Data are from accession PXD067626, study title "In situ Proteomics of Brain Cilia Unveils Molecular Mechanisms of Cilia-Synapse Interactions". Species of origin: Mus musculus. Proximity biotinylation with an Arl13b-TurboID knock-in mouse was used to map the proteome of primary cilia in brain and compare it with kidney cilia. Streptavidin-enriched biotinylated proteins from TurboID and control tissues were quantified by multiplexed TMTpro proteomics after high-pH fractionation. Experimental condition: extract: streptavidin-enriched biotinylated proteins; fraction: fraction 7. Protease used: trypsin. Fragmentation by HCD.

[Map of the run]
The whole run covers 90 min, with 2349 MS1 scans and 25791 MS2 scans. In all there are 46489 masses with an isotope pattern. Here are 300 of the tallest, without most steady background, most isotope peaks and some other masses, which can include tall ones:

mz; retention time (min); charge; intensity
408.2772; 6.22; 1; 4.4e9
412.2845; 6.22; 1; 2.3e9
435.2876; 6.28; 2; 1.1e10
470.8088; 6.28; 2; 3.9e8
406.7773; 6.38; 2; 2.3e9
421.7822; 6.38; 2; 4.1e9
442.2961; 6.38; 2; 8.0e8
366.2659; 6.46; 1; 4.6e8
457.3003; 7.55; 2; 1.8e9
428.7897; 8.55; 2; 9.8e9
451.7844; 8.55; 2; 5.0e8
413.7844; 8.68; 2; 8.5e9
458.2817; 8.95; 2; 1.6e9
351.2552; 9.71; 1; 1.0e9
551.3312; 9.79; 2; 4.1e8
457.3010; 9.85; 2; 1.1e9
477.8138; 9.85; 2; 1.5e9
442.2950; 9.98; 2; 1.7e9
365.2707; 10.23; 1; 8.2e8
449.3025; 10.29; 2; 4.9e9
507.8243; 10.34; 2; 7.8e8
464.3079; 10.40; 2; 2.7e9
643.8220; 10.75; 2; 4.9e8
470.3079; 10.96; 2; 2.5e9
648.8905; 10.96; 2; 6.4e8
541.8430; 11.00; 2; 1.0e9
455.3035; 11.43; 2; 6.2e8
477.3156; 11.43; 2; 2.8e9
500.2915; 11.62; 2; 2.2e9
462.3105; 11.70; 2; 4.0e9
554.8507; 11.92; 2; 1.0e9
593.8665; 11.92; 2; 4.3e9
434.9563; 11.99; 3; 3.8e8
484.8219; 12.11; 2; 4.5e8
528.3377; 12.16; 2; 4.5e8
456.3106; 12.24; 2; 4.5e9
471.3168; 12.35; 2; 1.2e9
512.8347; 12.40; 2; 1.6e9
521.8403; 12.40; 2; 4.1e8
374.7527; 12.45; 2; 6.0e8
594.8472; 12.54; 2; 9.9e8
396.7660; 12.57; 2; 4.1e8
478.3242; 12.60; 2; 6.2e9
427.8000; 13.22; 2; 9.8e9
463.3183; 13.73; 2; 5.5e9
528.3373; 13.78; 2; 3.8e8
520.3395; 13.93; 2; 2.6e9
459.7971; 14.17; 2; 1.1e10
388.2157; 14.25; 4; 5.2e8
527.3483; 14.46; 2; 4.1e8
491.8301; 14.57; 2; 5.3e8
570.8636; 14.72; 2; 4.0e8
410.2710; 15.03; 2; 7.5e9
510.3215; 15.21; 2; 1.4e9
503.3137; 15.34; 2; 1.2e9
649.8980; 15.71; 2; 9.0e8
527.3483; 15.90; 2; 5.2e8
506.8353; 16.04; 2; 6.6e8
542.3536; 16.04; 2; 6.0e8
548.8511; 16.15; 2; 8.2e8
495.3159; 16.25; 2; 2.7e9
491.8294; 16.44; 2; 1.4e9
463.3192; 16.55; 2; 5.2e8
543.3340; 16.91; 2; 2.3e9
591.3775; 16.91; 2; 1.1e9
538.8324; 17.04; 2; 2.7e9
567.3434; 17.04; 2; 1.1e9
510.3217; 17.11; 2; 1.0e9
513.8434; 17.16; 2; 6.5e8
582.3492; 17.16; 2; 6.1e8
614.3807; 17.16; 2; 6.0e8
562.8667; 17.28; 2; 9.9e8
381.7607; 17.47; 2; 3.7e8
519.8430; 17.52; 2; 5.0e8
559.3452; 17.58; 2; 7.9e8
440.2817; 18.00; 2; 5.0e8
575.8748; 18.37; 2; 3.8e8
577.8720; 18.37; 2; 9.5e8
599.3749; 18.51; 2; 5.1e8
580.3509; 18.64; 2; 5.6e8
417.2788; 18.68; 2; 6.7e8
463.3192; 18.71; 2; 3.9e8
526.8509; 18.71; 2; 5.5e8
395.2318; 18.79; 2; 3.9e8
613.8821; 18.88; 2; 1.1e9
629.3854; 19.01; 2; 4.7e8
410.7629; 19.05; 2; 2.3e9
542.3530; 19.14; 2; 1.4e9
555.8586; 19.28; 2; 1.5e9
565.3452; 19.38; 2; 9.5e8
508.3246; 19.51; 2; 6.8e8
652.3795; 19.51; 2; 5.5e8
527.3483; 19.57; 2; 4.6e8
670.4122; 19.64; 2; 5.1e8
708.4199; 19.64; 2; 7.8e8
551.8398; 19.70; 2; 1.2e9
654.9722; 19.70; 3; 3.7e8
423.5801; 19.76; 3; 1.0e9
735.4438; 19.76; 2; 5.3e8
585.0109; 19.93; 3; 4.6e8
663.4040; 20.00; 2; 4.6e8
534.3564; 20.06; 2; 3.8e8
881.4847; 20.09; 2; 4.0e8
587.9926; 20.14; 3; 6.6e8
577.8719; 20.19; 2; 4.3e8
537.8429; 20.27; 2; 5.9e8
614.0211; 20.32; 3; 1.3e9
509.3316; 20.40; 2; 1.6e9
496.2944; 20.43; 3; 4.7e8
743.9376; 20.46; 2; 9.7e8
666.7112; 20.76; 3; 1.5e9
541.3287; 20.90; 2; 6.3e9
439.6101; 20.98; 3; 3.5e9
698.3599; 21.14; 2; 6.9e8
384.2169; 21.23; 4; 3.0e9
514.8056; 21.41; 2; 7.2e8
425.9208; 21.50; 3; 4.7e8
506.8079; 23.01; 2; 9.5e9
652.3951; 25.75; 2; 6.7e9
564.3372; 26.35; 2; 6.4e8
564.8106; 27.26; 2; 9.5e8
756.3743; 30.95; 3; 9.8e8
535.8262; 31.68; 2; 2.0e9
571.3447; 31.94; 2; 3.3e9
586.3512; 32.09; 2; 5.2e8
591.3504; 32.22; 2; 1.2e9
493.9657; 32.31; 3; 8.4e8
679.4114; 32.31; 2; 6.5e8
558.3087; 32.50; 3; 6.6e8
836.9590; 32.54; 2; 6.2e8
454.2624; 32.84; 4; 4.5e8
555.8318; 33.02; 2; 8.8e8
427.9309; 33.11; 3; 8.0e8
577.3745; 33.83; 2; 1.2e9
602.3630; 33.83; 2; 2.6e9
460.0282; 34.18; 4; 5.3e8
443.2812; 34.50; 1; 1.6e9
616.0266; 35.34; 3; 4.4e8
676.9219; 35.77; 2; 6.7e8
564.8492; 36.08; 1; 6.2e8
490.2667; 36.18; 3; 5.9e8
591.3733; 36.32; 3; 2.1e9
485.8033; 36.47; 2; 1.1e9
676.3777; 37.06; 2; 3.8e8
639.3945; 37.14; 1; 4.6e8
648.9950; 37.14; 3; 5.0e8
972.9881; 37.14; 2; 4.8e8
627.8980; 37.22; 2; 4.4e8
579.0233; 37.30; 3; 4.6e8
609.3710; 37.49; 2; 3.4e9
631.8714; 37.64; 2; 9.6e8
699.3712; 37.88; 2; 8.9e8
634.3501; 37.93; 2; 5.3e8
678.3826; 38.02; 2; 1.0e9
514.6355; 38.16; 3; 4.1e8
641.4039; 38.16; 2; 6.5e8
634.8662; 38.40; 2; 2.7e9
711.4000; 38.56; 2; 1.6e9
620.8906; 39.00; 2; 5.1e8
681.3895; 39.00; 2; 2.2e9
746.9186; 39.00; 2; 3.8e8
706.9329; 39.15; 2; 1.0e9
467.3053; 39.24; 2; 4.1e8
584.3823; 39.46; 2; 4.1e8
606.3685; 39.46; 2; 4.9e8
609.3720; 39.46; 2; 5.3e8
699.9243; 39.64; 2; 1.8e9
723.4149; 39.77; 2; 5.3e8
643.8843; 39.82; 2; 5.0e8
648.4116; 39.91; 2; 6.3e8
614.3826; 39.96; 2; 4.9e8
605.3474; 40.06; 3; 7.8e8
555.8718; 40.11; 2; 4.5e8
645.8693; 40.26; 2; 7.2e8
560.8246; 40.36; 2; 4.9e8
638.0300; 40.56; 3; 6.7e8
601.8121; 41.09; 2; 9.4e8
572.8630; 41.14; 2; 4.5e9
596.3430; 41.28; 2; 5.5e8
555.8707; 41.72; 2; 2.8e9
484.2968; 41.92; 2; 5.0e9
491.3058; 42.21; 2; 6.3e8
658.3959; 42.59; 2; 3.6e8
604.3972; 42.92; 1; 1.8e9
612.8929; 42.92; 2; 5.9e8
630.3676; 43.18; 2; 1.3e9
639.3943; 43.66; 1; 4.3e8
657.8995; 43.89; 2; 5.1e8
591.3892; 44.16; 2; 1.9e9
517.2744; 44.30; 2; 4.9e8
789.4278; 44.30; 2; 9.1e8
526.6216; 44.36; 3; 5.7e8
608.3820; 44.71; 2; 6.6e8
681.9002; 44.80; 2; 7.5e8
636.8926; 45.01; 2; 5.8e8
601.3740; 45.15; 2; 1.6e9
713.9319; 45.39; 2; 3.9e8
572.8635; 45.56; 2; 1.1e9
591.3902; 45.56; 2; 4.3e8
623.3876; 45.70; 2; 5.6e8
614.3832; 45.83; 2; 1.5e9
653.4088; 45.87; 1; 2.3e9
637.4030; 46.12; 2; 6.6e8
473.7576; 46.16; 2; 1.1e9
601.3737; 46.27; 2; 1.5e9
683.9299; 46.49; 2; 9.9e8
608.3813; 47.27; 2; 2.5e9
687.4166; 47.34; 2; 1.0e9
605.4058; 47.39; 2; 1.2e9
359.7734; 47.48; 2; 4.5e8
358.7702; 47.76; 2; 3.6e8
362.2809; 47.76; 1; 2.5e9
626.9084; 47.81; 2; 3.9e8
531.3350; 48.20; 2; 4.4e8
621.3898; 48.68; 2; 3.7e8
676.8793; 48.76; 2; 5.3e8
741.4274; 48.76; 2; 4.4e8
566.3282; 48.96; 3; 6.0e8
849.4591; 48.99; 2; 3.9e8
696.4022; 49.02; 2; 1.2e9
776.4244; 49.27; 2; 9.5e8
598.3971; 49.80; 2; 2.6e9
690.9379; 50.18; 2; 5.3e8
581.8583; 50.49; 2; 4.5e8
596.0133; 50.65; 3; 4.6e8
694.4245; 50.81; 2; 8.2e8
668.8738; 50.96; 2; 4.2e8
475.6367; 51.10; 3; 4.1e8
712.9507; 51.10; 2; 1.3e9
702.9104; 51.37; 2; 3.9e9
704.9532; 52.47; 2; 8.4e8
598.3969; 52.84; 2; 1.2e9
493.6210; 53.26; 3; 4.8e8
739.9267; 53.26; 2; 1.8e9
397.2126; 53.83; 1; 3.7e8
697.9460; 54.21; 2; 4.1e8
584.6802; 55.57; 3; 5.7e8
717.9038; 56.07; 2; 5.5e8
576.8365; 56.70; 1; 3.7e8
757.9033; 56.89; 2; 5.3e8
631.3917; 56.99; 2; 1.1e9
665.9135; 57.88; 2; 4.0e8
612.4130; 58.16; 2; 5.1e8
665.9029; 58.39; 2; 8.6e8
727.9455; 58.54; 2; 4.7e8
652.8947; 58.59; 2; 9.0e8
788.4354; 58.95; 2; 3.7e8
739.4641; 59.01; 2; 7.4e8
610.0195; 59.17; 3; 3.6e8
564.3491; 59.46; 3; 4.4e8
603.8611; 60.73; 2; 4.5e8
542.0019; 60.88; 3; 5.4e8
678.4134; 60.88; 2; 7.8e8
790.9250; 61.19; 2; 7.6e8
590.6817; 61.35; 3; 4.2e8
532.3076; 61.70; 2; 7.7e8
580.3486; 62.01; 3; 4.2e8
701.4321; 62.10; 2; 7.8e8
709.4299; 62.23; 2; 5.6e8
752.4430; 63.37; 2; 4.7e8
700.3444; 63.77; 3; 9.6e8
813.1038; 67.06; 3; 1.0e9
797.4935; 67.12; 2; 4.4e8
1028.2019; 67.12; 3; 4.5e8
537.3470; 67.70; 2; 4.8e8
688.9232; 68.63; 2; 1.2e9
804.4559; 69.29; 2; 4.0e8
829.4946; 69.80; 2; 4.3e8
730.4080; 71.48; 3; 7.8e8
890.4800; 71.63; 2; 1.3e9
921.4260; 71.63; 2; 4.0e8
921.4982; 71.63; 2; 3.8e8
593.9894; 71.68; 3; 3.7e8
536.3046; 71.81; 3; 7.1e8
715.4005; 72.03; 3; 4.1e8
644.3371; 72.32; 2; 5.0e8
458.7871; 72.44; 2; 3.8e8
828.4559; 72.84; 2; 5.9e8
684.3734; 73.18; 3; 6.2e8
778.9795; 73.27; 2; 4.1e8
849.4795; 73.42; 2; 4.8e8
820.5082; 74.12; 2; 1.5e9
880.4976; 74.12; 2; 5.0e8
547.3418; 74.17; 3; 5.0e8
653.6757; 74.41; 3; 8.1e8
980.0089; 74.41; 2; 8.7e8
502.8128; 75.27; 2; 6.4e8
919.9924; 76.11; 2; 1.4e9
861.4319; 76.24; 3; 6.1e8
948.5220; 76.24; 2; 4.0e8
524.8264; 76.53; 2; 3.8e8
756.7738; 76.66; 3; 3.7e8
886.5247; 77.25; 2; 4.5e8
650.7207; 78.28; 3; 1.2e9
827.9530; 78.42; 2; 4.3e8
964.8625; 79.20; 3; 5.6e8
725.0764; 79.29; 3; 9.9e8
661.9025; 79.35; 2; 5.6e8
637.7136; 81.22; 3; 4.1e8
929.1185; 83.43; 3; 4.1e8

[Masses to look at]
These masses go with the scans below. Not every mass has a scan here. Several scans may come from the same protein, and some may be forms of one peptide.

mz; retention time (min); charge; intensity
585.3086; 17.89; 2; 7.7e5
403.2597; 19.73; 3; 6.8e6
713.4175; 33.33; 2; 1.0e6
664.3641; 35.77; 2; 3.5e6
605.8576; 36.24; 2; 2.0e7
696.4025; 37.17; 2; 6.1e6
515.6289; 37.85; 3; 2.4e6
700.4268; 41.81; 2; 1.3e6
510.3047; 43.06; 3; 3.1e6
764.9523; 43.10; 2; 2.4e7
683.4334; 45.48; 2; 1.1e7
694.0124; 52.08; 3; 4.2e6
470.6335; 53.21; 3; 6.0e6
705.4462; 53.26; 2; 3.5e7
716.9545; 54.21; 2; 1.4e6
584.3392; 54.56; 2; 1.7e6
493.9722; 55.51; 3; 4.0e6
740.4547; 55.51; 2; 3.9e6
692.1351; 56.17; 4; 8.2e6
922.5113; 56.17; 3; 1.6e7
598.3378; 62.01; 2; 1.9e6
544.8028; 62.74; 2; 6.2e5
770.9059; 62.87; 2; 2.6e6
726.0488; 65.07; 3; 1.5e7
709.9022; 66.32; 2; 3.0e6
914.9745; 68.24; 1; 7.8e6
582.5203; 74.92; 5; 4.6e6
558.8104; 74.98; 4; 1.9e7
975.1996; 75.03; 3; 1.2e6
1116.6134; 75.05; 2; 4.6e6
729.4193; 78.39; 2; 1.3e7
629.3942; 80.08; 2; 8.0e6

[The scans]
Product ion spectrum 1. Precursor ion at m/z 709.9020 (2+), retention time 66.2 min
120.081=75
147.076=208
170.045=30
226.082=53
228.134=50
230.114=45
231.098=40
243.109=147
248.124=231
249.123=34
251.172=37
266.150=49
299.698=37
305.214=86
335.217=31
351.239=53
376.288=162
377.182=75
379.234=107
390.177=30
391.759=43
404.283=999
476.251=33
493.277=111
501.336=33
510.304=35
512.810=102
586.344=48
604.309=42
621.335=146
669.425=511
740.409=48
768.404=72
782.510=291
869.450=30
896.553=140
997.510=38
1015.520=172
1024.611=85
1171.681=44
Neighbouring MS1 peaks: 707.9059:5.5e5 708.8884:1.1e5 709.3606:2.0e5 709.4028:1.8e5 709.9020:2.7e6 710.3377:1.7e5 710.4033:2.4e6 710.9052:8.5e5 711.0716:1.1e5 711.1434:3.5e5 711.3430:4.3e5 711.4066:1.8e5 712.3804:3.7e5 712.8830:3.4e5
Possible identities:
- (tmtpro)-VPPAINQFTQ | confident
Source protein: Large ribosomal subunit protein eL8 (Rpl7a, P12970)
Ions assigned: 120.081 [imm F], 147.076 [y1], 228.134 [internal IN], 230.114 [y2-H2O], 231.098 [y2-NH3], 243.109 [internal NQ], 248.124 [y2], 249.123 [internal FT], 266.150 [internal PPA], 305.214 [whole tag], 376.288 [a1], 377.182 [y3-H2O], 379.234 [internal PPAI], 390.177 [internal NQF], 404.283 [b1], 493.277 [internal PPAIN], 501.336 [b2], 621.335 [internal PPAINQ], 669.425 [b4], 782.510 [b5], 896.553 [b6], 997.510 [y9-H2O], 1015.520 [y9], 1024.611 [b7], 1171.681 [b8]

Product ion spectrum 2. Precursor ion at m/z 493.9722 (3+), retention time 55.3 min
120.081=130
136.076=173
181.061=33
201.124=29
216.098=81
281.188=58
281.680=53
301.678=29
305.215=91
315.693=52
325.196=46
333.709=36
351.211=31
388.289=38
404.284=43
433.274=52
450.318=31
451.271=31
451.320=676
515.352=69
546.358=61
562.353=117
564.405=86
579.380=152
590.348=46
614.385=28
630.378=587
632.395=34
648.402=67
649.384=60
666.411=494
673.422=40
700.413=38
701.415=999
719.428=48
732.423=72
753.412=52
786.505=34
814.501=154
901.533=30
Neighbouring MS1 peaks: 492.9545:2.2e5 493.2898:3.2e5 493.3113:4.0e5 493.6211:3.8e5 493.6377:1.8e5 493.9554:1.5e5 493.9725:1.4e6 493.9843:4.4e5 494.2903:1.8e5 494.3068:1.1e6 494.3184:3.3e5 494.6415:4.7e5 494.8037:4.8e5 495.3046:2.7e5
Possible identities:
- (tmtpro)-PLDAISQK(tmtpro) | confident
Source protein: Brefeldin A-inhibited guanine nucleotide-exchange protein 1 (Arfgef1, G3X9K3)
Ions assigned: 201.124 [internal IS], 216.098 [internal SQ], 281.680 [y2-NH3++], 305.215 [whole tag], 325.196 [y3-NH3++], 333.709 [y3++], 451.320 [y1], 515.352 [b2], 562.353 [y2-NH3], 579.380 [y2], 630.378 [b3], 648.402 [y3-H2O], 649.384 [y3-NH3], 666.411 [y3], 673.422 [a4], 701.415 [b4], 786.505 [a5], 814.501 [b5], 901.533 [b6]

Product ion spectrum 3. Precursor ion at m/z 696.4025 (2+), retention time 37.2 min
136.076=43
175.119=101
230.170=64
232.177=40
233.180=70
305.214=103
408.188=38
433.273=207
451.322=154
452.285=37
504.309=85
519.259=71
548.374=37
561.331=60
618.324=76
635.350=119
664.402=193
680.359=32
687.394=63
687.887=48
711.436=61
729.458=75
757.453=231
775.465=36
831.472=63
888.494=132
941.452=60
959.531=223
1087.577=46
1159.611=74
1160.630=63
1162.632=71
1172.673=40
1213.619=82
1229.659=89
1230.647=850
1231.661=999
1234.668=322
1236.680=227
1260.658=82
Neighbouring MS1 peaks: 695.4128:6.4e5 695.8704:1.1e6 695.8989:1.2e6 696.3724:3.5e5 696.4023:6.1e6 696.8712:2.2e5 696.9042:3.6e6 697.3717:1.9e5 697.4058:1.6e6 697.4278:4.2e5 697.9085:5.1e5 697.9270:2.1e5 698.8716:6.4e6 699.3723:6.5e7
Possible identities:
- (tmtpro)-QAGPVPLSYR | confident
Source protein: Mannosyl-oligosaccharide glucosidase (Mogs, Q80UM7)
Ions assigned: 136.076 [imm Y], 175.119 [y1], 305.214 [whole tag], 408.188 [y3-NH3], 433.273 [b1], 504.309 [b2], 561.331 [b3], 618.324 [y5-NH3], 635.350 [y5], 687.394 [p-H2O++], 687.887 [p-NH3++], 729.458 [a5], 757.453 [b5], 831.472 [y7], 888.494 [y8], 959.531 [y9]

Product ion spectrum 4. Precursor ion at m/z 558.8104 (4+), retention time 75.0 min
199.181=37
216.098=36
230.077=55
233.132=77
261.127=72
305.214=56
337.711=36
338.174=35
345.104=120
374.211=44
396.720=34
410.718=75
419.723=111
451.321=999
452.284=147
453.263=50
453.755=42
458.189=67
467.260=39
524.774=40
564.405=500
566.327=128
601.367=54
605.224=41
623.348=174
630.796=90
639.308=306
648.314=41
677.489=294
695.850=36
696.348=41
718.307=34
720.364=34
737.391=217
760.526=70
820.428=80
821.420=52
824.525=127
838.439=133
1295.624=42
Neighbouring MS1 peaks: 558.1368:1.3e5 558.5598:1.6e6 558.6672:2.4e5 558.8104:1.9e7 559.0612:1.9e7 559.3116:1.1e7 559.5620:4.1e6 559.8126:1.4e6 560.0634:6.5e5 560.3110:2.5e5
Possible identities:
- (tmtpro)-FNGNTLDNDIM(ox)LIK(tmtpro) | confident
Source protein: Trypsin (P00761, Sus scrofa), a common contaminant
Ions assigned: 216.098 [internal NT], 230.077 [internal DN], 233.132 [internal IM(ox)-CO], 261.127 [internal IM(ox)], 305.214 [whole tag], 345.104 [internal DND], 374.211 [internal IM(ox)L], 451.321 [y1], 452.284 [b1], 458.189 [internal LDND], 564.405 [y2], 566.327 [b2], 623.348 [b3], 677.489 [y3], 720.364 [b4-NH3], 737.391 [b4], 760.526 [y4-CH4SO], 820.428 [b5-H2O], 821.420 [b5-NH3], 824.525 [y4], 838.439 [b5], 1295.624 [b9]

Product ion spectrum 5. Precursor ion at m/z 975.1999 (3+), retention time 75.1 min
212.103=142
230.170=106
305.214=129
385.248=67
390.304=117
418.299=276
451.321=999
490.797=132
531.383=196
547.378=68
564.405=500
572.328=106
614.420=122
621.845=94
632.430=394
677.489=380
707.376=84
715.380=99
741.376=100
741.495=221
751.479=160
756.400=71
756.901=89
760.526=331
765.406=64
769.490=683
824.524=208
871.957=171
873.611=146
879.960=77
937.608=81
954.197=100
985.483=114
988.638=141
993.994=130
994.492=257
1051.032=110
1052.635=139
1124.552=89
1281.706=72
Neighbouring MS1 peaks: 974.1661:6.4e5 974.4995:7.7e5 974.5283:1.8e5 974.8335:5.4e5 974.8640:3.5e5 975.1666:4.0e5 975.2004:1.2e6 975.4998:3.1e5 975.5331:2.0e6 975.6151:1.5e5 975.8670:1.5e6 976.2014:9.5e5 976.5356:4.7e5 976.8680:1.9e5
Compared with scan 4, the neutral mass is about 691.37 Da heavier. Recurring here: that scan's y1, y2, y3 and y4.
Possible identities:
- (tmtpro)-IITHP(ox)NFNGNTLDNDIM(ox)LIK(tmtpro) | tentative
Source protein: Trypsin (P00761, Sus scrofa), a common contaminant, if the peptide is right
Ions assigned: 305.214 [whole tag], 385.248 [b4++], 390.304 [a1], 418.299 [b1], 451.321 [y1], 531.383 [b2], 547.378 [y2-NH3], 564.405 [y2], 572.328 [b7++], 614.420 [b3-H2O], 632.430 [b3], 677.489 [y3], 741.495 [a4], 751.479 [b4-H2O], 756.400 [b11-H2O++], 756.901 [b11-H2O++ 13C], 760.526 [y4-CH4SO], 765.406 [b11++], 769.490 [b4], 824.524 [y4], 873.611 [y5-CH4SO], 937.608 [y5], 985.483 [b15-NH3++], 988.638 [y6-CH4SO], 993.994 [b15++], 994.492 [b15++ 13C], 1052.635 [y6], 1281.706 [y8]

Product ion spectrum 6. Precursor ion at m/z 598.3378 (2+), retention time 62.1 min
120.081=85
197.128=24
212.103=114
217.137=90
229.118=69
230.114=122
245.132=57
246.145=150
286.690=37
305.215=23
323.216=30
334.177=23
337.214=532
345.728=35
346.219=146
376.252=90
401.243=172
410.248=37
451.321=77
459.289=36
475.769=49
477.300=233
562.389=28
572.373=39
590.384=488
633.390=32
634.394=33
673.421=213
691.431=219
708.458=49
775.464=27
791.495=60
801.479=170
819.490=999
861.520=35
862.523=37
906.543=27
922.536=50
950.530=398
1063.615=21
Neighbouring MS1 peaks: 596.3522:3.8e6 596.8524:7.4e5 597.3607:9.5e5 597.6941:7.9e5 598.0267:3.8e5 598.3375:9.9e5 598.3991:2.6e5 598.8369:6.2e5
Possible identities:
- (tmtpro)-ATLTQMLN | confident
Source protein: Brefeldin A-inhibited guanine nucleotide-exchange protein 1 (Arfgef1, G3X9K3) (or a close relative)
Ions assigned: 212.103 [internal TQ-H2O], 217.137 [internal ML-CO], 229.118 [y2-NH3], 230.114 [internal TQ], 245.132 [internal ML], 246.145 [y2], 305.215 [whole tag], 376.252 [b1], 459.289 [b2-H2O], 477.300 [b2], 562.389 [a3], 572.373 [b3-H2O], 590.384 [b3], 673.421 [b4-H2O], 691.431 [b4], 791.495 [a5], 801.479 [b5-H2O], 819.490 [b5], 922.536 [a6], 950.530 [b6], 1063.615 [b7]

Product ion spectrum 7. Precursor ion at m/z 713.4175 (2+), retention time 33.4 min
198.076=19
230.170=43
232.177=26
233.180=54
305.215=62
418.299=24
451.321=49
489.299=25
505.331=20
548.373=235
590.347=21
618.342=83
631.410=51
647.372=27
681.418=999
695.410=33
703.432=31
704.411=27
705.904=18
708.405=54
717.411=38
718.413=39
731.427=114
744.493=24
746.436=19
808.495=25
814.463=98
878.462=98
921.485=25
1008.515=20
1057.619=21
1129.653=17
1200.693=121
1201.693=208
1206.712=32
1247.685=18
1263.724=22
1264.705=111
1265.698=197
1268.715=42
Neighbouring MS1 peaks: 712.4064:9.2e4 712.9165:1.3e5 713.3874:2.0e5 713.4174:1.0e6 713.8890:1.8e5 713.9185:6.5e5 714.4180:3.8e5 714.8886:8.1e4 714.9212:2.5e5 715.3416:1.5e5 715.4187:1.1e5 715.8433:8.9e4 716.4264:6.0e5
Possible identities:
- (tmtpro)-PSELM(ox)PK(tmtpro) | confident
Source protein: WASH complex subunit 5 (Washc5, Q8C2E7)
Ions assigned: 305.215 [whole tag], 451.321 [y1], 489.299 [b2], 548.373 [y2], 590.347 [a3], 618.342 [b3], 631.410 [y3-CH4SO], 681.418 [p-CH4SO++], 695.410 [y3], 703.432 [a4], 704.411 [p-H2O++], 731.427 [b4], 744.493 [y4-CH4SO], 808.495 [y4], 814.463 [b5-CH4SO], 878.462 [b5]

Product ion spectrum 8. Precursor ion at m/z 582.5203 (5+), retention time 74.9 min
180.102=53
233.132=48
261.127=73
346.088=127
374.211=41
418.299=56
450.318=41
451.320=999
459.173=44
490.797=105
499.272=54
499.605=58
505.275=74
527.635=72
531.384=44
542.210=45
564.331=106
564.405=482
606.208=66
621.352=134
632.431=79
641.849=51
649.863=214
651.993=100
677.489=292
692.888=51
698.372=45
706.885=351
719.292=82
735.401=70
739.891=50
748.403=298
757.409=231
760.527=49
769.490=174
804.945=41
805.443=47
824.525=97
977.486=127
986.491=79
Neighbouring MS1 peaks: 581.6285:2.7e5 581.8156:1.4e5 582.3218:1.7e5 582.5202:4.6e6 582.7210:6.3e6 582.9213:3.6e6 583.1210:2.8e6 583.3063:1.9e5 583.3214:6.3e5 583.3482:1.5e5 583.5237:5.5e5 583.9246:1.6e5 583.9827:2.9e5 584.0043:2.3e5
Against scan 4, the neutral mass is about 676.35 Da heavier. Recurring here: that scan's y1, y2, y3 and y4.
Possible identities:
- (tmtpro)-IITHPNFNGNTLDN(deam)DIM(ox)LIK(tmtpro) | fairly confident
Source protein: Trypsin (P00761, Sus scrofa), a common contaminant
Ions assigned: 233.132 [internal IM(ox)-CO], 261.127 [internal IM(ox)], 346.088 [internal DN(deam)D], 374.211 [internal IM(ox)L], 418.299 [b1], 451.320 [y1], 459.173 [internal LDN(deam)D], 490.797 [b6++], 531.384 [b2], 564.331 [b7++], 564.405 [y2], 621.352 [b8++], 632.431 [b3], 641.849 [y8++], 649.863 [b9++], 677.489 [y3], 698.372 [b10-NH3++], 706.885 [b10++], 748.403 [b11-H2O++], 757.409 [b11++], 760.527 [y4-CH4SO], 769.490 [b4], 804.945 [b12-H2O++], 805.443 [b12-NH3++], 824.525 [y4], 977.486 [b15-H2O++], 986.491 [b15++]

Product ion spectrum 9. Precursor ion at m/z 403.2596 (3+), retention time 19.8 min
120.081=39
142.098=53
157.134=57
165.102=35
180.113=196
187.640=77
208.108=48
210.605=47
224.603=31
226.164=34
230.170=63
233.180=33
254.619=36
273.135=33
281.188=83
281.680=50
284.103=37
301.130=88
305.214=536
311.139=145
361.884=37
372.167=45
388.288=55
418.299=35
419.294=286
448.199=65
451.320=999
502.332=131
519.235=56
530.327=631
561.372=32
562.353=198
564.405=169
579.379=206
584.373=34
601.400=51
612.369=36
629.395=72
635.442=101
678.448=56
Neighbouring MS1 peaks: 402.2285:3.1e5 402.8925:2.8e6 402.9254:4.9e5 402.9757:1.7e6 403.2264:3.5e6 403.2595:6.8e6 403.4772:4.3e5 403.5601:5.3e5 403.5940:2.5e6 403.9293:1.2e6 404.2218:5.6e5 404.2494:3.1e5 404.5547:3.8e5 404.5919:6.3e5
Possible identities: not identified

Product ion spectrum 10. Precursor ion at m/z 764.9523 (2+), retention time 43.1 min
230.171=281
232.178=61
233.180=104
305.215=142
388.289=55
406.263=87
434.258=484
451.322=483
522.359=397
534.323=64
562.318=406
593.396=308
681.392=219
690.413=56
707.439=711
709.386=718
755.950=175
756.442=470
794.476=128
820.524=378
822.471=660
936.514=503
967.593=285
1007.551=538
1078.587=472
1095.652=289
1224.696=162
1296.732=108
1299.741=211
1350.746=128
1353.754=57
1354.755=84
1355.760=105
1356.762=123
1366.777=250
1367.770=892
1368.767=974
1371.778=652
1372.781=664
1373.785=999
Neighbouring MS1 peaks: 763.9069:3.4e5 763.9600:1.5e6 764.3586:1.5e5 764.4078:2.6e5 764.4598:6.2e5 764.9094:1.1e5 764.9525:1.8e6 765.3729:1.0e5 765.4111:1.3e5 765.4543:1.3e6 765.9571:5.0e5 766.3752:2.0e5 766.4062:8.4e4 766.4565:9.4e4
Possible identities:
- (tmtpro)-EQFINAAK(tmtpro) | confident
Source protein: Trypsin (P00761, Sus scrofa), a common contaminant
Ions assigned: 305.215 [whole tag], 406.263 [a1], 434.258 [b1], 451.322 [y1], 522.359 [y2], 534.323 [a2], 562.318 [b2], 593.396 [y3], 681.392 [a3], 690.413 [y4-NH3], 707.439 [y4], 709.386 [b3], 755.950 [p-H2O++], 756.442 [p-NH3++], 794.476 [a4], 820.524 [y5], 822.471 [b4], 936.514 [b5], 967.593 [y6], 1007.551 [b6], 1078.587 [b7], 1095.652 [y7]

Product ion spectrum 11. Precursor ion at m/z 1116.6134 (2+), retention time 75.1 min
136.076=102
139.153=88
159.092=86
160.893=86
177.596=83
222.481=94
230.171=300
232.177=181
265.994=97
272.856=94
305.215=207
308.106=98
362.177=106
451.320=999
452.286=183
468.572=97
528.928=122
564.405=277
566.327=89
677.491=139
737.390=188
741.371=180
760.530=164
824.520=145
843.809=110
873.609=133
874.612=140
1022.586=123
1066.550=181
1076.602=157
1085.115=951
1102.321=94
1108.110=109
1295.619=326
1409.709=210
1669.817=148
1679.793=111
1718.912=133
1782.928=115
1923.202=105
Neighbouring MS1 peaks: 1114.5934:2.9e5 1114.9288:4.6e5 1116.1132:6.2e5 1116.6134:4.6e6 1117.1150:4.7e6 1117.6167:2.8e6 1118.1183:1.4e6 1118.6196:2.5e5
Same neutral mass as scan 4, in a different charge state and at about the same time. Recurring here: that scan's b1, b2, b4, b9, y1, y2, y3 and y4.
Possible identities:
- (tmtpro)-FNGNTLDNDIM(ox)LIK(tmtpro) | confident
Source protein: Trypsin (P00761, Sus scrofa), a common contaminant
Ions assigned: 305.215 [whole tag], 451.320 [y1], 452.286 [b1], 564.405 [y2], 566.327 [b2], 677.491 [y3], 737.390 [b4], 760.530 [y4-CH4SO], 824.520 [y4], 873.609 [y5-CH4SO], 874.612 [y5-CH4SO 13C], 1066.550 [b7], 1108.110 [p-NH3++], 1295.619 [b9]

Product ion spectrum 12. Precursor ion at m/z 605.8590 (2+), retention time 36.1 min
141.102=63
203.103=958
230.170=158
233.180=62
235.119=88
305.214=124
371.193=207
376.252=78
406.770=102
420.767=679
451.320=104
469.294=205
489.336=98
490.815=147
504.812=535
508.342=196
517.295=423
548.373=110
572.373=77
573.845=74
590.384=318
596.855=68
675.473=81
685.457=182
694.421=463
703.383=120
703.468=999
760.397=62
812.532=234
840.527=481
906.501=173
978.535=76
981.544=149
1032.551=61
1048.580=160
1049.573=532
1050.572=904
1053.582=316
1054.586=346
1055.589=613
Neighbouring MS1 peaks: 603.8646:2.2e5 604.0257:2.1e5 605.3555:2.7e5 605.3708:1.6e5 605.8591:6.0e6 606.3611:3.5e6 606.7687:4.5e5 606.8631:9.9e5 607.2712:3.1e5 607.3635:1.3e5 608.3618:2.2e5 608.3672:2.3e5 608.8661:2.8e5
Possible identities:
- (tmtpro)-ALTLHPAPS | confident
Source protein: Mannosyl-oligosaccharide glucosidase (Mogs, Q80UM7)
Ions assigned: 203.103 [y2], 235.119 [internal HP], 305.214 [whole tag], 371.193 [y4], 376.252 [b1], 420.767 [b5++], 469.294 [b6++], 489.336 [b2], 504.812 [b7++], 572.373 [b3-H2O], 590.384 [b3], 596.855 [p-H2O++], 675.473 [a4], 685.457 [b4-H2O], 703.468 [b4], 812.532 [a5], 840.527 [b5]

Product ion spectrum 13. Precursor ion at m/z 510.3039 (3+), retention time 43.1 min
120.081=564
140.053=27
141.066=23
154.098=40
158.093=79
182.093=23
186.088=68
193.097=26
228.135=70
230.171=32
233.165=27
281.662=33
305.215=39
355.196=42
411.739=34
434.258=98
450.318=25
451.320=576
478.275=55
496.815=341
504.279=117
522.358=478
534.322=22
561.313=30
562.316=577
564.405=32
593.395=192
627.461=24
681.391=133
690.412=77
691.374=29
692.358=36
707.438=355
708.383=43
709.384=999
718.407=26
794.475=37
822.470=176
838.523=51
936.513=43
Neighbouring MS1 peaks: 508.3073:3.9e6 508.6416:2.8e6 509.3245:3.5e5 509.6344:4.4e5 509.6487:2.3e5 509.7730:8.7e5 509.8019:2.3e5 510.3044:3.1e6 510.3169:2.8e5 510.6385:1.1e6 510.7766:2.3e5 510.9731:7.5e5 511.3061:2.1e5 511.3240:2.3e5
Same neutral mass as scan 10, at another charge and at about the same time. Shared peaks include that scan's b2, b3, b4, b5, y1, y2, y3 and y4.
Possible identities:
- (tmtpro)-EQFINAAK(tmtpro) | confident
Source protein: Trypsin (P00761, Sus scrofa), a common contaminant
Ions assigned: 120.081 [imm F], 158.093 [internal NA-CO], 186.088 [internal NA], 228.135 [internal IN], 305.215 [whole tag], 434.258 [b1], 451.320 [y1], 522.358 [y2], 534.322 [a2], 562.316 [b2], 593.395 [y3], 681.391 [a3], 690.412 [y4-NH3], 691.374 [b3-H2O], 692.358 [b3-NH3], 707.438 [y4], 709.384 [b3], 794.475 [a4], 822.470 [b4], 936.513 [b5]

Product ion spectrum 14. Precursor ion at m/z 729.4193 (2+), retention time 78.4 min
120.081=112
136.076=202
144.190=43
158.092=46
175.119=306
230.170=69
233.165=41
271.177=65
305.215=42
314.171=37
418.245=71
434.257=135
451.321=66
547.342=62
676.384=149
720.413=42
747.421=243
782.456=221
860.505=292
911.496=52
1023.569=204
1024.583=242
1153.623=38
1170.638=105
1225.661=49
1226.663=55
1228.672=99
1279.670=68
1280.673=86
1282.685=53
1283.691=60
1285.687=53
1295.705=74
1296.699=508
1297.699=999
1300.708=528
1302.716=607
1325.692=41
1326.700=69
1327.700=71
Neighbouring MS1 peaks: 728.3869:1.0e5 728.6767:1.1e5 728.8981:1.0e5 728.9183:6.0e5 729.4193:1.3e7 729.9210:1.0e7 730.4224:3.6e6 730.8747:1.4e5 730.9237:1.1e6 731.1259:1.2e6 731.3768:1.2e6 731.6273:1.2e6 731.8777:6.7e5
Possible identities:
- (tmtpro)-ELEALYFLR | confident
Source protein: Electron transfer flavoprotein regulatory factor 1 (Etfrf1, Q91V16)
Ions assigned: 120.081 [imm F], 136.076 [imm Y], 158.092 [y1-NH3], 175.119 [y1], 271.177 [y2-NH3], 305.215 [whole tag], 314.171 [internal LEA], 418.245 [y3-NH3], 434.257 [b1], 547.342 [b2], 676.384 [b3], 720.413 [p-H2O++], 747.421 [b4], 782.456 [y6], 860.505 [b5], 911.496 [y7], 1023.569 [b6], 1024.583 [y8], 1170.638 [b7]

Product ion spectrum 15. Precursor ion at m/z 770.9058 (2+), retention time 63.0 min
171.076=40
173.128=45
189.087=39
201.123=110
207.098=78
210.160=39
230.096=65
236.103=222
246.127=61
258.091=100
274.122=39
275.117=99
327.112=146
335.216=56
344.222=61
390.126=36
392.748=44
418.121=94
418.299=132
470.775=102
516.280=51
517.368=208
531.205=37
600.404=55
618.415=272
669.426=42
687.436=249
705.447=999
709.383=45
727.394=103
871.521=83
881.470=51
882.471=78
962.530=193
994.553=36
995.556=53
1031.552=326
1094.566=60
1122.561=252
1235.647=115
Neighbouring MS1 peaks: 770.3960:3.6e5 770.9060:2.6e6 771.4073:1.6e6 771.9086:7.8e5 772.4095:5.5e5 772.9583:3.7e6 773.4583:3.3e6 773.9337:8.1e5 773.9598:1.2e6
Possible identities:
- (tmtpro)-LVTSPC(cam)C(cam)IVTS | confident
Source protein: Heat shock protein HSP 90-alpha (Hsp90aa1, P07901)
Ions assigned: 173.128 [internal VT-CO], 189.087 [y2-H2O], 201.123 [internal VT], 207.098 [y2], 230.096 [internal PC(cam)-CO], 246.127 [internal C(cam)I-CO], 258.091 [internal PC(cam)], 274.122 [internal C(cam)I], 418.121 [internal PC(cam)C(cam)], 418.299 [b1], 517.368 [b2], 531.205 [internal PC(cam)C(cam)I], 600.404 [b3-H2O], 618.415 [b3], 687.436 [b4-H2O], 705.447 [b4], 962.530 [b6], 1094.566 [a7], 1122.561 [b7], 1235.647 [b8]

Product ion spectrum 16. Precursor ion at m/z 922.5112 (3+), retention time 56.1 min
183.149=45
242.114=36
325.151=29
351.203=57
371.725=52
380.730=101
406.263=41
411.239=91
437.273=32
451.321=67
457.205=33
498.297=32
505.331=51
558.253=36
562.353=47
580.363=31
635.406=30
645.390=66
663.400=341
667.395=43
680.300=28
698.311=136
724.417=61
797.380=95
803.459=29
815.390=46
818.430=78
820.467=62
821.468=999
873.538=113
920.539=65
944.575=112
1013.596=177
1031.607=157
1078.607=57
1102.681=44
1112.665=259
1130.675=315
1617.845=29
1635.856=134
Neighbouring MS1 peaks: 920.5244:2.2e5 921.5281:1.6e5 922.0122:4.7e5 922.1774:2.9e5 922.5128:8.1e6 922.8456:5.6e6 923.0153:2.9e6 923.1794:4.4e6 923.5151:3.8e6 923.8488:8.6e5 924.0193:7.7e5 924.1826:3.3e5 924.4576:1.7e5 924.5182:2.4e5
Possible identities:
- (tmtpro)-TVGTPIASVPGSTNTGTVPGSEK(tmtpro) | confident
Source protein: 26S proteasome non-ATPase regulatory subunit 1 (Psmd1, Q3TXS7)
Ions assigned: 242.114 [internal PGS], 406.263 [b1], 411.239 [y5++], 451.321 [y1], 457.205 [internal PGSTN], 505.331 [b2], 558.253 [internal PGSTNT], 562.353 [b3], 580.363 [y2], 635.406 [a4], 645.390 [b4-H2O], 663.400 [b4], 667.395 [y3], 724.417 [y4], 803.459 [y5-H2O], 818.430 [y14++], 821.468 [y5], 873.538 [b6], 920.539 [y6], 944.575 [b7], 1013.596 [b8-H2O], 1031.607 [b8], 1078.607 [y8], 1102.681 [a9], 1112.665 [b9-H2O], 1130.675 [b9], 1617.845 [y14-H2O], 1635.856 [y14]

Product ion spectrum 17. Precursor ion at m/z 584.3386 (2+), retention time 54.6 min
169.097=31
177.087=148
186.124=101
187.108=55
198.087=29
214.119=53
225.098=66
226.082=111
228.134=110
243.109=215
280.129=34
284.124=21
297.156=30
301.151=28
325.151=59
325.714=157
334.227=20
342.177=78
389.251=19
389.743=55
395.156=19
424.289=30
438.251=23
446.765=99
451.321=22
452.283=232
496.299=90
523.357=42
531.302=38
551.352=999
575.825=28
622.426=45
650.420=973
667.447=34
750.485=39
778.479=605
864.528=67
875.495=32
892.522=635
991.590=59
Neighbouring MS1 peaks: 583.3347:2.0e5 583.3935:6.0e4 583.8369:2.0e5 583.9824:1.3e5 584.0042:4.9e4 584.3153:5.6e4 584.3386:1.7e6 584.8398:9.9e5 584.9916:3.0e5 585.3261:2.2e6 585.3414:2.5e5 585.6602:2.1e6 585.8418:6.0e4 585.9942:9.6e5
Possible identities:
- (tmtpro)-FVVQNVSA | confident
Source protein: Heat shock protein 105 kDa (Hsph1, Q61699)
Ions assigned: 169.097 [internal VS-H2O], 177.087 [y2], 186.124 [internal NV-CO], 187.108 [internal VS], 214.119 [internal NV], 228.134 [internal VQ], 243.109 [internal QN], 301.151 [internal NVS], 342.177 [internal VQN], 424.289 [a1], 452.283 [b1], 523.357 [a2], 551.352 [b2], 575.825 [p-NH3++], 622.426 [a3], 650.420 [b3], 750.485 [a4], 778.479 [b4], 864.528 [a5], 875.495 [b5-NH3], 892.522 [b5], 991.590 [b6]

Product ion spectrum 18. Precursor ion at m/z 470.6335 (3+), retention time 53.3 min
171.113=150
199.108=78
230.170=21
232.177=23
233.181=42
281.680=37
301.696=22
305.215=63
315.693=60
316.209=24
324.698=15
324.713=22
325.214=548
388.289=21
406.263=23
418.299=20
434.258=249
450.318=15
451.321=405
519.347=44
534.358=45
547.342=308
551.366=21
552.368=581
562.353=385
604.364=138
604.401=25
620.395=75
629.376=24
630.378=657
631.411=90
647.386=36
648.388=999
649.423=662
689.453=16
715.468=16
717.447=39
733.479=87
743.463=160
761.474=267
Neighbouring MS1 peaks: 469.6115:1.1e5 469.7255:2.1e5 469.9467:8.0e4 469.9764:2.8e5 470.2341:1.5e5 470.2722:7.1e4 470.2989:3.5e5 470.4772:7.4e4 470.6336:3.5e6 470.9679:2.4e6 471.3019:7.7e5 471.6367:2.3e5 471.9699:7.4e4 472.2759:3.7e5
Possible identities:
- (tmtpro)-ELTIPTK(tmtpro) | confident
Source protein: Brefeldin A-inhibited guanine nucleotide-exchange protein 1 (Arfgef1, G3X9K3)
Ions assigned: 171.113 [internal PT-CO], 199.108 [internal PT], 305.215 [whole tag], 316.209 [y3-H2O++], 325.214 [y3++], 406.263 [a1], 434.258 [b1], 451.321 [y1], 519.347 [a2], 534.358 [y2-H2O], 547.342 [b2], 552.368 [y2], 620.395 [a3], 630.378 [b3-H2O], 631.411 [y3-H2O], 648.388 [b3], 649.423 [y3], 733.479 [a4], 743.463 [b4-H2O], 761.474 [b4]

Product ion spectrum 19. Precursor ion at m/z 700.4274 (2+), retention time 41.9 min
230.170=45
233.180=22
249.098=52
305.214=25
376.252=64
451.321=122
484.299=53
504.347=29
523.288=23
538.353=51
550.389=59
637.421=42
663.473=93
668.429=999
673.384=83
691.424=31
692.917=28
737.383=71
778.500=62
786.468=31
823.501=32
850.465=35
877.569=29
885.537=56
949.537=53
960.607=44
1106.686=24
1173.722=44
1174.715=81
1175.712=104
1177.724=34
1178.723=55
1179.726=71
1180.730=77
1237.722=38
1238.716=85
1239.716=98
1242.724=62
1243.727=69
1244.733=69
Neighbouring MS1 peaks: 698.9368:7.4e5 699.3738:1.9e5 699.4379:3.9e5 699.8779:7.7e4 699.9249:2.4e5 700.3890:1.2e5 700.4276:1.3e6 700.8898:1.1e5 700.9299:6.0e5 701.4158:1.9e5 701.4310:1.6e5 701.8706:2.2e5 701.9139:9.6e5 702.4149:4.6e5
Possible identities:
- (tmtpro)-AM(ox)VDIVK(tmtpro) | confident
Source protein: Metabotropic glutamate receptor 5 (Grm5, Q3UVX5) (or a close relative)
Ions assigned: 305.214 [whole tag], 376.252 [b1], 451.321 [y1], 523.288 [b2], 550.389 [y2], 663.473 [y3], 668.429 [p-CH4SO++], 673.384 [b4-CH4SO], 691.424 [p-H2O++], 737.383 [b4], 778.500 [y4], 786.468 [b5-CH4SO], 850.465 [b5], 877.569 [y5], 885.537 [b6-CH4SO], 949.537 [b6], 960.607 [y6-CH4SO]

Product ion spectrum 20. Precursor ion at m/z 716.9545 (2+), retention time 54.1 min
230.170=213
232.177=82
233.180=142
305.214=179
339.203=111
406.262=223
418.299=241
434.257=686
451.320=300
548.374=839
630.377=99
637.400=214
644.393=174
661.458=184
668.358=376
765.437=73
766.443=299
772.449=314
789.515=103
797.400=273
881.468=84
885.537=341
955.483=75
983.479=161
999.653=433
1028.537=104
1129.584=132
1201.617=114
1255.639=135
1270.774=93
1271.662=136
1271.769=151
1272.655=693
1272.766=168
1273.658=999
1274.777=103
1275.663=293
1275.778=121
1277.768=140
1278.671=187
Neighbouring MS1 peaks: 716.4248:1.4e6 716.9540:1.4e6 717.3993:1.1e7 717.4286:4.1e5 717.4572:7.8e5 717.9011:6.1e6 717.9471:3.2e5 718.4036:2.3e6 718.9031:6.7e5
Possible identities:
- (tmtpro)-EPIQLPK(tmtpro) | confident
Source protein: Kalirin (Kalrn, A2CG49)
Ions assigned: 305.214 [whole tag], 339.203 [internal PIQ], 406.262 [a1], 434.257 [b1], 451.320 [y1], 548.374 [y2], 644.393 [b3], 661.458 [y3], 772.449 [b4], 789.515 [y4], 885.537 [b5], 999.653 [y6]

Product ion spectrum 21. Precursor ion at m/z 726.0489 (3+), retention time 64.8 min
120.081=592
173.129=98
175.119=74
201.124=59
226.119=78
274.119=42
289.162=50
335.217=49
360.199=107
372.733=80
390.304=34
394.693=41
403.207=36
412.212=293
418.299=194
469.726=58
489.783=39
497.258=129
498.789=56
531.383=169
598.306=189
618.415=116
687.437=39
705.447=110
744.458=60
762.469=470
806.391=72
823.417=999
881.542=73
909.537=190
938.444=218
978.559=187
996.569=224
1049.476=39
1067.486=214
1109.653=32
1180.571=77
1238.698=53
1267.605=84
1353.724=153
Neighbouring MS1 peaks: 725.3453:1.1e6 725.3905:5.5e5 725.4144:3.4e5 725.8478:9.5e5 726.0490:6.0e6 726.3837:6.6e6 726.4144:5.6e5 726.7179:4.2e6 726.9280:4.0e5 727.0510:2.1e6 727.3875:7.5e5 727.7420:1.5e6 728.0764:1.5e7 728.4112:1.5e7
Possible identities:
- (tmtpro)-LLSSGFSLEDPQTHANR | confident
Source protein: Heat shock protein HSP 90-alpha (Hsp90aa1, P07901)
Ions assigned: 120.081 [imm F], 173.129 [internal LS-CO], 175.119 [y1], 201.124 [internal LS], 226.119 [internal PQ], 289.162 [y2], 360.199 [y3], 390.304 [a1], 403.207 [y7-H2O++], 412.212 [y7++], 418.299 [b1], 469.726 [y8++], 497.258 [y4], 531.383 [b2], 598.306 [y5], 618.415 [b3], 687.437 [b4-H2O], 705.447 [b4], 744.458 [b5-H2O], 762.469 [b5], 806.391 [y7-NH3], 823.417 [y7], 881.542 [a6], 909.537 [b6], 938.444 [y8], 978.559 [b7-H2O], 996.569 [b7], 1049.476 [y9-H2O], 1067.486 [y9], 1109.653 [b8], 1180.571 [y10], 1238.698 [b9], 1267.605 [y11], 1353.724 [b10]

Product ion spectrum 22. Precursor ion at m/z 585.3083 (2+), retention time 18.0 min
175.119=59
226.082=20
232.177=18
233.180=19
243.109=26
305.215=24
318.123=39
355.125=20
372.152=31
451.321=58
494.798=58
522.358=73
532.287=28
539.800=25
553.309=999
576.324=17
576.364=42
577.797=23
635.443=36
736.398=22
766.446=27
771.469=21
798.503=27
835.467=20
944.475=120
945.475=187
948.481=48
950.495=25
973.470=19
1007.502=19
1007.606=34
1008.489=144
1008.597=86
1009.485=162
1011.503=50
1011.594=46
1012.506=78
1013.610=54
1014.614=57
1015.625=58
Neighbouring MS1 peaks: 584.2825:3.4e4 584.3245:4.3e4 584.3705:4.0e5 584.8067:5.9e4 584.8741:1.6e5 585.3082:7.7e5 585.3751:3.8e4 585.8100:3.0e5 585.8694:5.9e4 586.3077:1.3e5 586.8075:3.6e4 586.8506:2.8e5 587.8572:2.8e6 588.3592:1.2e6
Possible identities:
- (tmtpro)-NLGM(ox)VC(cam)R | fairly confident
Source protein: WASH complex subunit 5 (Washc5, Q8C2E7)
Ions assigned: 175.119 [y1], 305.215 [whole tag], 318.123 [y2-NH3], 553.309 [p-CH4SO++], 736.398 [b4], 771.469 [b5-CH4SO], 835.467 [b5]

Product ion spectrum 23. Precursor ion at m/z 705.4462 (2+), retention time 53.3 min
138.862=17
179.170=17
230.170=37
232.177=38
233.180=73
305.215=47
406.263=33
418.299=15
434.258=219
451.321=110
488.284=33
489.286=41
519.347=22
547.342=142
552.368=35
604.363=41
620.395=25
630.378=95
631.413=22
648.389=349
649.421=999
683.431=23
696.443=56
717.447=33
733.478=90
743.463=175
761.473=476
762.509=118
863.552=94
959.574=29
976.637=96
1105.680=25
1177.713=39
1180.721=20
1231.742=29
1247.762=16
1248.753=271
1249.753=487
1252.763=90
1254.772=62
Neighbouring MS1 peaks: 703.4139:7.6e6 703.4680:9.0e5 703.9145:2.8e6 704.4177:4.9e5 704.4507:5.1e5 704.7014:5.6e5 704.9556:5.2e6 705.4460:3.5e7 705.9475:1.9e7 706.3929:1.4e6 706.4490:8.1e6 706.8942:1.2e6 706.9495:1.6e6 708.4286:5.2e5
Same neutral mass as scan 18, in a different charge state and at about the same time. The peaks in common include scan 18's b1, b2, b3, b4, y1, y2 and y3.
Possible identities:
- (tmtpro)-ELTIPTK(tmtpro) | confident
Source protein: Brefeldin A-inhibited guanine nucleotide-exchange protein 1 (Arfgef1, G3X9K3)
Ions assigned: 305.215 [whole tag], 406.263 [a1], 434.258 [b1], 451.321 [y1], 519.347 [a2], 547.342 [b2], 552.368 [y2], 620.395 [a3], 630.378 [b3-H2O], 631.413 [y3-H2O], 648.389 [b3], 649.421 [y3], 696.443 [p-H2O++], 733.478 [a4], 743.463 [b4-H2O], 761.473 [b4], 762.509 [y4], 863.552 [y5], 959.574 [b6], 976.637 [y6]

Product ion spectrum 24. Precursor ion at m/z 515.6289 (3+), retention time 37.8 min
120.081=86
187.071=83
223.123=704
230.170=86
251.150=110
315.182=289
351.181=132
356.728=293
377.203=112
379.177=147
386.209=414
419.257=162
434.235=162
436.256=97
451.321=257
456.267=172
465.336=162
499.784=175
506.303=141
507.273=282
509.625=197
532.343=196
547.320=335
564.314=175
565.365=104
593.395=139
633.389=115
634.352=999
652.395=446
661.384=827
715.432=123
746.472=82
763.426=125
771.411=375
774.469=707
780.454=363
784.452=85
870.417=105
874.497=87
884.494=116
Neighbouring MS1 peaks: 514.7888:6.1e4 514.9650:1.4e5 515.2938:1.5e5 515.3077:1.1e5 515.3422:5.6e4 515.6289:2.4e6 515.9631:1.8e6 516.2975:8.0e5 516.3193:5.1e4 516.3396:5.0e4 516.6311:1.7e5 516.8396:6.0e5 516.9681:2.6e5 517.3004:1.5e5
Possible identities:
- (tmtpro)-NLELHSLTTGR | confident
Source protein: Proteasome subunit beta type-7 (Psmb7, P70195)
Ions assigned: 251.150 [internal LH], 315.182 [y3-H2O], 377.203 [y7-H2O++], 386.209 [y7++], 419.257 [b1], 434.235 [y4], 456.267 [b5++], 499.784 [b6++], 507.273 [y9++], 509.625 [p-H2O+++], 532.343 [b2], 547.320 [y5], 633.389 [a3], 634.352 [y6], 661.384 [b3], 746.472 [a4], 771.411 [y7], 774.469 [b4], 884.494 [y8]

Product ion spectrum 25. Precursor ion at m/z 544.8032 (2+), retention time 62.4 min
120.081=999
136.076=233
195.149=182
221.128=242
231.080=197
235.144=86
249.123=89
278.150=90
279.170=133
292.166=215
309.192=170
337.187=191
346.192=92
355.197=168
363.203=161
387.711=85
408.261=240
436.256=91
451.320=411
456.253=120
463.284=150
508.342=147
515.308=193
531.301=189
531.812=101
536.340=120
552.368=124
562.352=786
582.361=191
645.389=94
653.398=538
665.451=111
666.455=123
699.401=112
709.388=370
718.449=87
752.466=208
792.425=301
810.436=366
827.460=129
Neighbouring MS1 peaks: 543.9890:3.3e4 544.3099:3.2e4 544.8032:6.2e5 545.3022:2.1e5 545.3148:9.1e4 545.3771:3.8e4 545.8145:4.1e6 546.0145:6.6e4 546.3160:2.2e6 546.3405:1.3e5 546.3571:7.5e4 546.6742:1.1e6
Possible identities:
- (tmtpro)-GTVM(ox)TFL | confident
Source protein: D-dopachrome decarboxylase (Ddt, O35215)
Ions assigned: 120.081 [imm F], 279.170 [y2], 463.284 [b2], 562.352 [b3], 645.389 [b4-CH4SO], 709.388 [b4], 792.425 [b5-H2O], 810.436 [b5]

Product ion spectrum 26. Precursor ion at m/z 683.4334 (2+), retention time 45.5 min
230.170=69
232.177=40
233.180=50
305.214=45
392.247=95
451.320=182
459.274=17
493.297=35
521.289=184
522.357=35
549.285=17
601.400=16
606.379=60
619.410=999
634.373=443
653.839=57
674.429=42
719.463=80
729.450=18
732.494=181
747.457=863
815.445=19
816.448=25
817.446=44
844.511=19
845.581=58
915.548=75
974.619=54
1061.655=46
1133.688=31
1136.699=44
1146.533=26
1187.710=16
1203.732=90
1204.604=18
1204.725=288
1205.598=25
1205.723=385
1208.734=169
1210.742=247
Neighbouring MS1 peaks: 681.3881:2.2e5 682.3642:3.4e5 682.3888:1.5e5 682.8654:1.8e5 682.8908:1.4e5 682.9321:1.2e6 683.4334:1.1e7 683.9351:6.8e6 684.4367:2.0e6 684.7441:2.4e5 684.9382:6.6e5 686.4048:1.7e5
Possible identities:
- (tmtpro)-SELLPAK(tmtpro) | tentative
- (tmtpro)-SEILPAK(tmtpro) | tentative
The I/L forms fit the peaks equally well.
Source protein: Proteasome inhibitor PI31 subunit (Psmf1, Q8BHL8) (or a close relative)
Ions assigned (best match): 305.214 [whole tag], 392.247 [b1], 451.320 [y1], 493.297 [a2], 521.289 [b2], 522.357 [y2], 601.400 [y3-H2O], 606.379 [a3], 619.410 [y3], 634.373 [b3], 674.429 [p-H2O++], 719.463 [a4], 729.450 [b4-H2O], 732.494 [y4], 747.457 [b4], 844.511 [b5], 845.581 [y5], 915.548 [b6], 974.619 [y6]

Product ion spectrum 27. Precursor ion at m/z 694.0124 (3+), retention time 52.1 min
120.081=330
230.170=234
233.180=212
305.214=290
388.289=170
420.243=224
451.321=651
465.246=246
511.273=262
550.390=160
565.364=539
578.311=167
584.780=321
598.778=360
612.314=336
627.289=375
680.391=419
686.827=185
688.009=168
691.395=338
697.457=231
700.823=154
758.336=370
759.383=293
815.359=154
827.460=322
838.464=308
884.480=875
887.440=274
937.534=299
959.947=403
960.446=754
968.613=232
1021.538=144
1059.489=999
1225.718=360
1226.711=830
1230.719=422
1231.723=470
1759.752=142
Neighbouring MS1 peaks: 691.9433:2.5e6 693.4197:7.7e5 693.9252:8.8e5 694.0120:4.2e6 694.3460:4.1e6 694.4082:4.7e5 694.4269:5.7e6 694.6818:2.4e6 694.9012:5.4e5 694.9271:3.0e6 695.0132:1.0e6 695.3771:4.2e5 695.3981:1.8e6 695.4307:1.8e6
Possible identities:
- (tmtpro)-C(cam)FFQGDHGFDNK(tmtpro) | confident
Source protein: Autotaxin (Enpp2, Q9R1E6)
Ions assigned: 120.081 [imm F], 305.214 [whole tag], 451.321 [y1], 465.246 [b1], 511.273 [y6++], 565.364 [y2], 598.778 [b7++], 612.314 [b2], 627.289 [b8++], 680.391 [y3], 688.009 [p-H2O+++], 700.823 [b9++], 758.336 [b10++], 759.383 [b3], 815.359 [b11++], 827.460 [y4], 884.480 [y5], 887.440 [b4], 1021.538 [y6], 1059.489 [b6]

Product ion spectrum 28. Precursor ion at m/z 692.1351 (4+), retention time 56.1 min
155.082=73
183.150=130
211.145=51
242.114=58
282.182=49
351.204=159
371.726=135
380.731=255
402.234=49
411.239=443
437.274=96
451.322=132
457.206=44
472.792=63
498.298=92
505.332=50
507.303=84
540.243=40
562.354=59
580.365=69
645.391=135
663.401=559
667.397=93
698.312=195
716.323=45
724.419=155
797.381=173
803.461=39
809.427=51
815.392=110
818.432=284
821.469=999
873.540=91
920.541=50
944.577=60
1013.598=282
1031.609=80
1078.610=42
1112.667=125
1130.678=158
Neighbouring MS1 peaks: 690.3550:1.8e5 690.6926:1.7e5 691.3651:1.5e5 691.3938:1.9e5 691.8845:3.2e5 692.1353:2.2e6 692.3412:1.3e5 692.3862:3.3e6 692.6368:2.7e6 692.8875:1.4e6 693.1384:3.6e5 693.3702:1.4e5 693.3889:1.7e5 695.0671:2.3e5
Same neutral mass as scan 16, in a different charge state and at about the same time. Recurring here: scan 16's y2, y3, y4, y5, y5++, y6, y8 and y14++.
Possible identities:
- (tmtpro)-TVGTPIASVPGSTNTGTVPGSEK(tmtpro) | confident
Source protein: 26S proteasome non-ATPase regulatory subunit 1 (Psmd1, Q3TXS7)
Ions assigned: 155.082 [internal PG], 183.150 [internal PI-CO], 211.145 [internal PI], 242.114 [internal PGS], 282.182 [internal PIA], 402.234 [y5-H2O++], 411.239 [y5++], 451.322 [y1], 457.206 [internal PGSTN], 505.332 [b2], 562.354 [b3], 580.365 [y2], 645.391 [b4-H2O], 663.401 [b4], 667.397 [y3], 724.419 [y4], 803.461 [y5-H2O], 809.427 [y14-H2O++], 818.432 [y14++], 821.469 [y5], 873.540 [b6], 920.541 [y6], 944.577 [b7], 1013.598 [b8-H2O], 1031.609 [b8], 1078.610 [y8], 1112.667 [b9-H2O], 1130.678 [b9]

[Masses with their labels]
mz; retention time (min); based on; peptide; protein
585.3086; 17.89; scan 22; (tmtpro)-NLGM(ox)VC(cam)R; Washc5
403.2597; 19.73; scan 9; no label; -
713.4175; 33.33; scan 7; (tmtpro)-PSELM(ox)PK(tmtpro); Washc5
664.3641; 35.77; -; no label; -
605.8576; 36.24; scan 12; (tmtpro)-ALTLHPAPS; Mogs
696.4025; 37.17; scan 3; (tmtpro)-QAGPVPLSYR; Mogs
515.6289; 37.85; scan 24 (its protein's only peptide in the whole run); (tmtpro)-NLELHSLTTGR; Psmb7 (rests on one peptide)
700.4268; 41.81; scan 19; (tmtpro)-AM(ox)VDIVK(tmtpro); Grm5 (or a close relative)
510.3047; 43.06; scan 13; (tmtpro)-EQFINAAK(tmtpro); Trypsin (P00761) of Sus scrofa, a contaminant
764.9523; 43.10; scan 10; (tmtpro)-EQFINAAK(tmtpro); Trypsin (P00761) of Sus scrofa, a contaminant
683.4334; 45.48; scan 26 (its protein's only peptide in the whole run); (tmtpro)-SELLPAK(tmtpro) (I or L uncertain); Psmf1 (or a close relative) (rests on one peptide)
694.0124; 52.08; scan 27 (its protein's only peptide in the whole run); (tmtpro)-C(cam)FFQGDHGFDNK(tmtpro); Enpp2 (rests on one peptide)
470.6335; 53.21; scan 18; (tmtpro)-ELTIPTK(tmtpro); Arfgef1
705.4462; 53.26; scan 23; (tmtpro)-ELTIPTK(tmtpro); Arfgef1
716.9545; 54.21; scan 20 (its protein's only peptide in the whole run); (tmtpro)-EPIQLPK(tmtpro); Kalrn (rests on one peptide)
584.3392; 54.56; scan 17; (tmtpro)-FVVQNVSA; Hsph1
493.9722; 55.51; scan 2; (tmtpro)-PLDAISQK(tmtpro); Arfgef1
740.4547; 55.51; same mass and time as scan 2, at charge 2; (tmtpro)-PLDAISQK(tmtpro); Arfgef1
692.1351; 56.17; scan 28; (tmtpro)-TVGTPIASVPGSTNTGTVPGSEK(tmtpro); Psmd1
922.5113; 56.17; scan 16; (tmtpro)-TVGTPIASVPGSTNTGTVPGSEK(tmtpro); Psmd1
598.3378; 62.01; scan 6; (tmtpro)-ATLTQMLN; Arfgef1 (or a close relative)
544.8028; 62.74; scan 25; (tmtpro)-GTVM(ox)TFL; Ddt
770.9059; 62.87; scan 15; (tmtpro)-LVTSPC(cam)C(cam)IVTS; Hsp90aa1
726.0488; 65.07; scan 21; (tmtpro)-LLSSGFSLEDPQTHANR; Hsp90aa1
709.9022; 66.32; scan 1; (tmtpro)-VPPAINQFTQ; Rpl7a
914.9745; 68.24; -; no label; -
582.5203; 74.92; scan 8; (tmtpro)-IITHPNFNGNTLDN(deam)DIM(ox)LIK(tmtpro); Trypsin (P00761) of Sus scrofa, a contaminant
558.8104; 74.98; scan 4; (tmtpro)-FNGNTLDNDIM(ox)LIK(tmtpro); Trypsin (P00761) of Sus scrofa, a contaminant
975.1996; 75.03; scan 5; (tmtpro)-IITHP(ox)NFNGNTLDNDIM(ox)LIK(tmtpro) (uncertain); Trypsin (P00761) of Sus scrofa, a contaminant, if the peptide is right
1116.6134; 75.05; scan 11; (tmtpro)-FNGNTLDNDIM(ox)LIK(tmtpro); Trypsin (P00761) of Sus scrofa, a contaminant
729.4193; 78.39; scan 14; (tmtpro)-ELEALYFLR; Etfrf1
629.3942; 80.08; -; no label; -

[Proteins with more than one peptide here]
- Scans 2, 6, 18 and 23: 3 peptides of Brefeldin A-inhibited guanine nucleotide-exchange protein 1 (Arfgef1, G3X9K3). These scans cover residues 196-203, 886-892 and 1558-1565 of its 1846 residues. 1 of the peptides could also come from a close relative.
- Scans 3 and 12: 2 peptides of Mannosyl-oligosaccharide glucosidase (Mogs, Q80UM7). These scans cover residues 69-77 and 549-558 of its 834 residues.
- Scans 4, 8, 10, 11 and 13: 3 peptides of Trypsin (P00761, Sus scrofa), a common contaminant. These scans cover residues 70-97 of its 231 residues. Scan 5 may belong here too.
- Scans 7 and 22: 2 peptides of WASH complex subunit 5 (Washc5, Q8C2E7). These scans cover residues 734-740 and 1059-1065 of its 1159 residues.
- Scans 15 and 21: 2 peptides of Heat shock protein HSP 90-alpha (Hsp90aa1, P07901). These scans cover residues 593-603 and 672-688 of its 733 residues.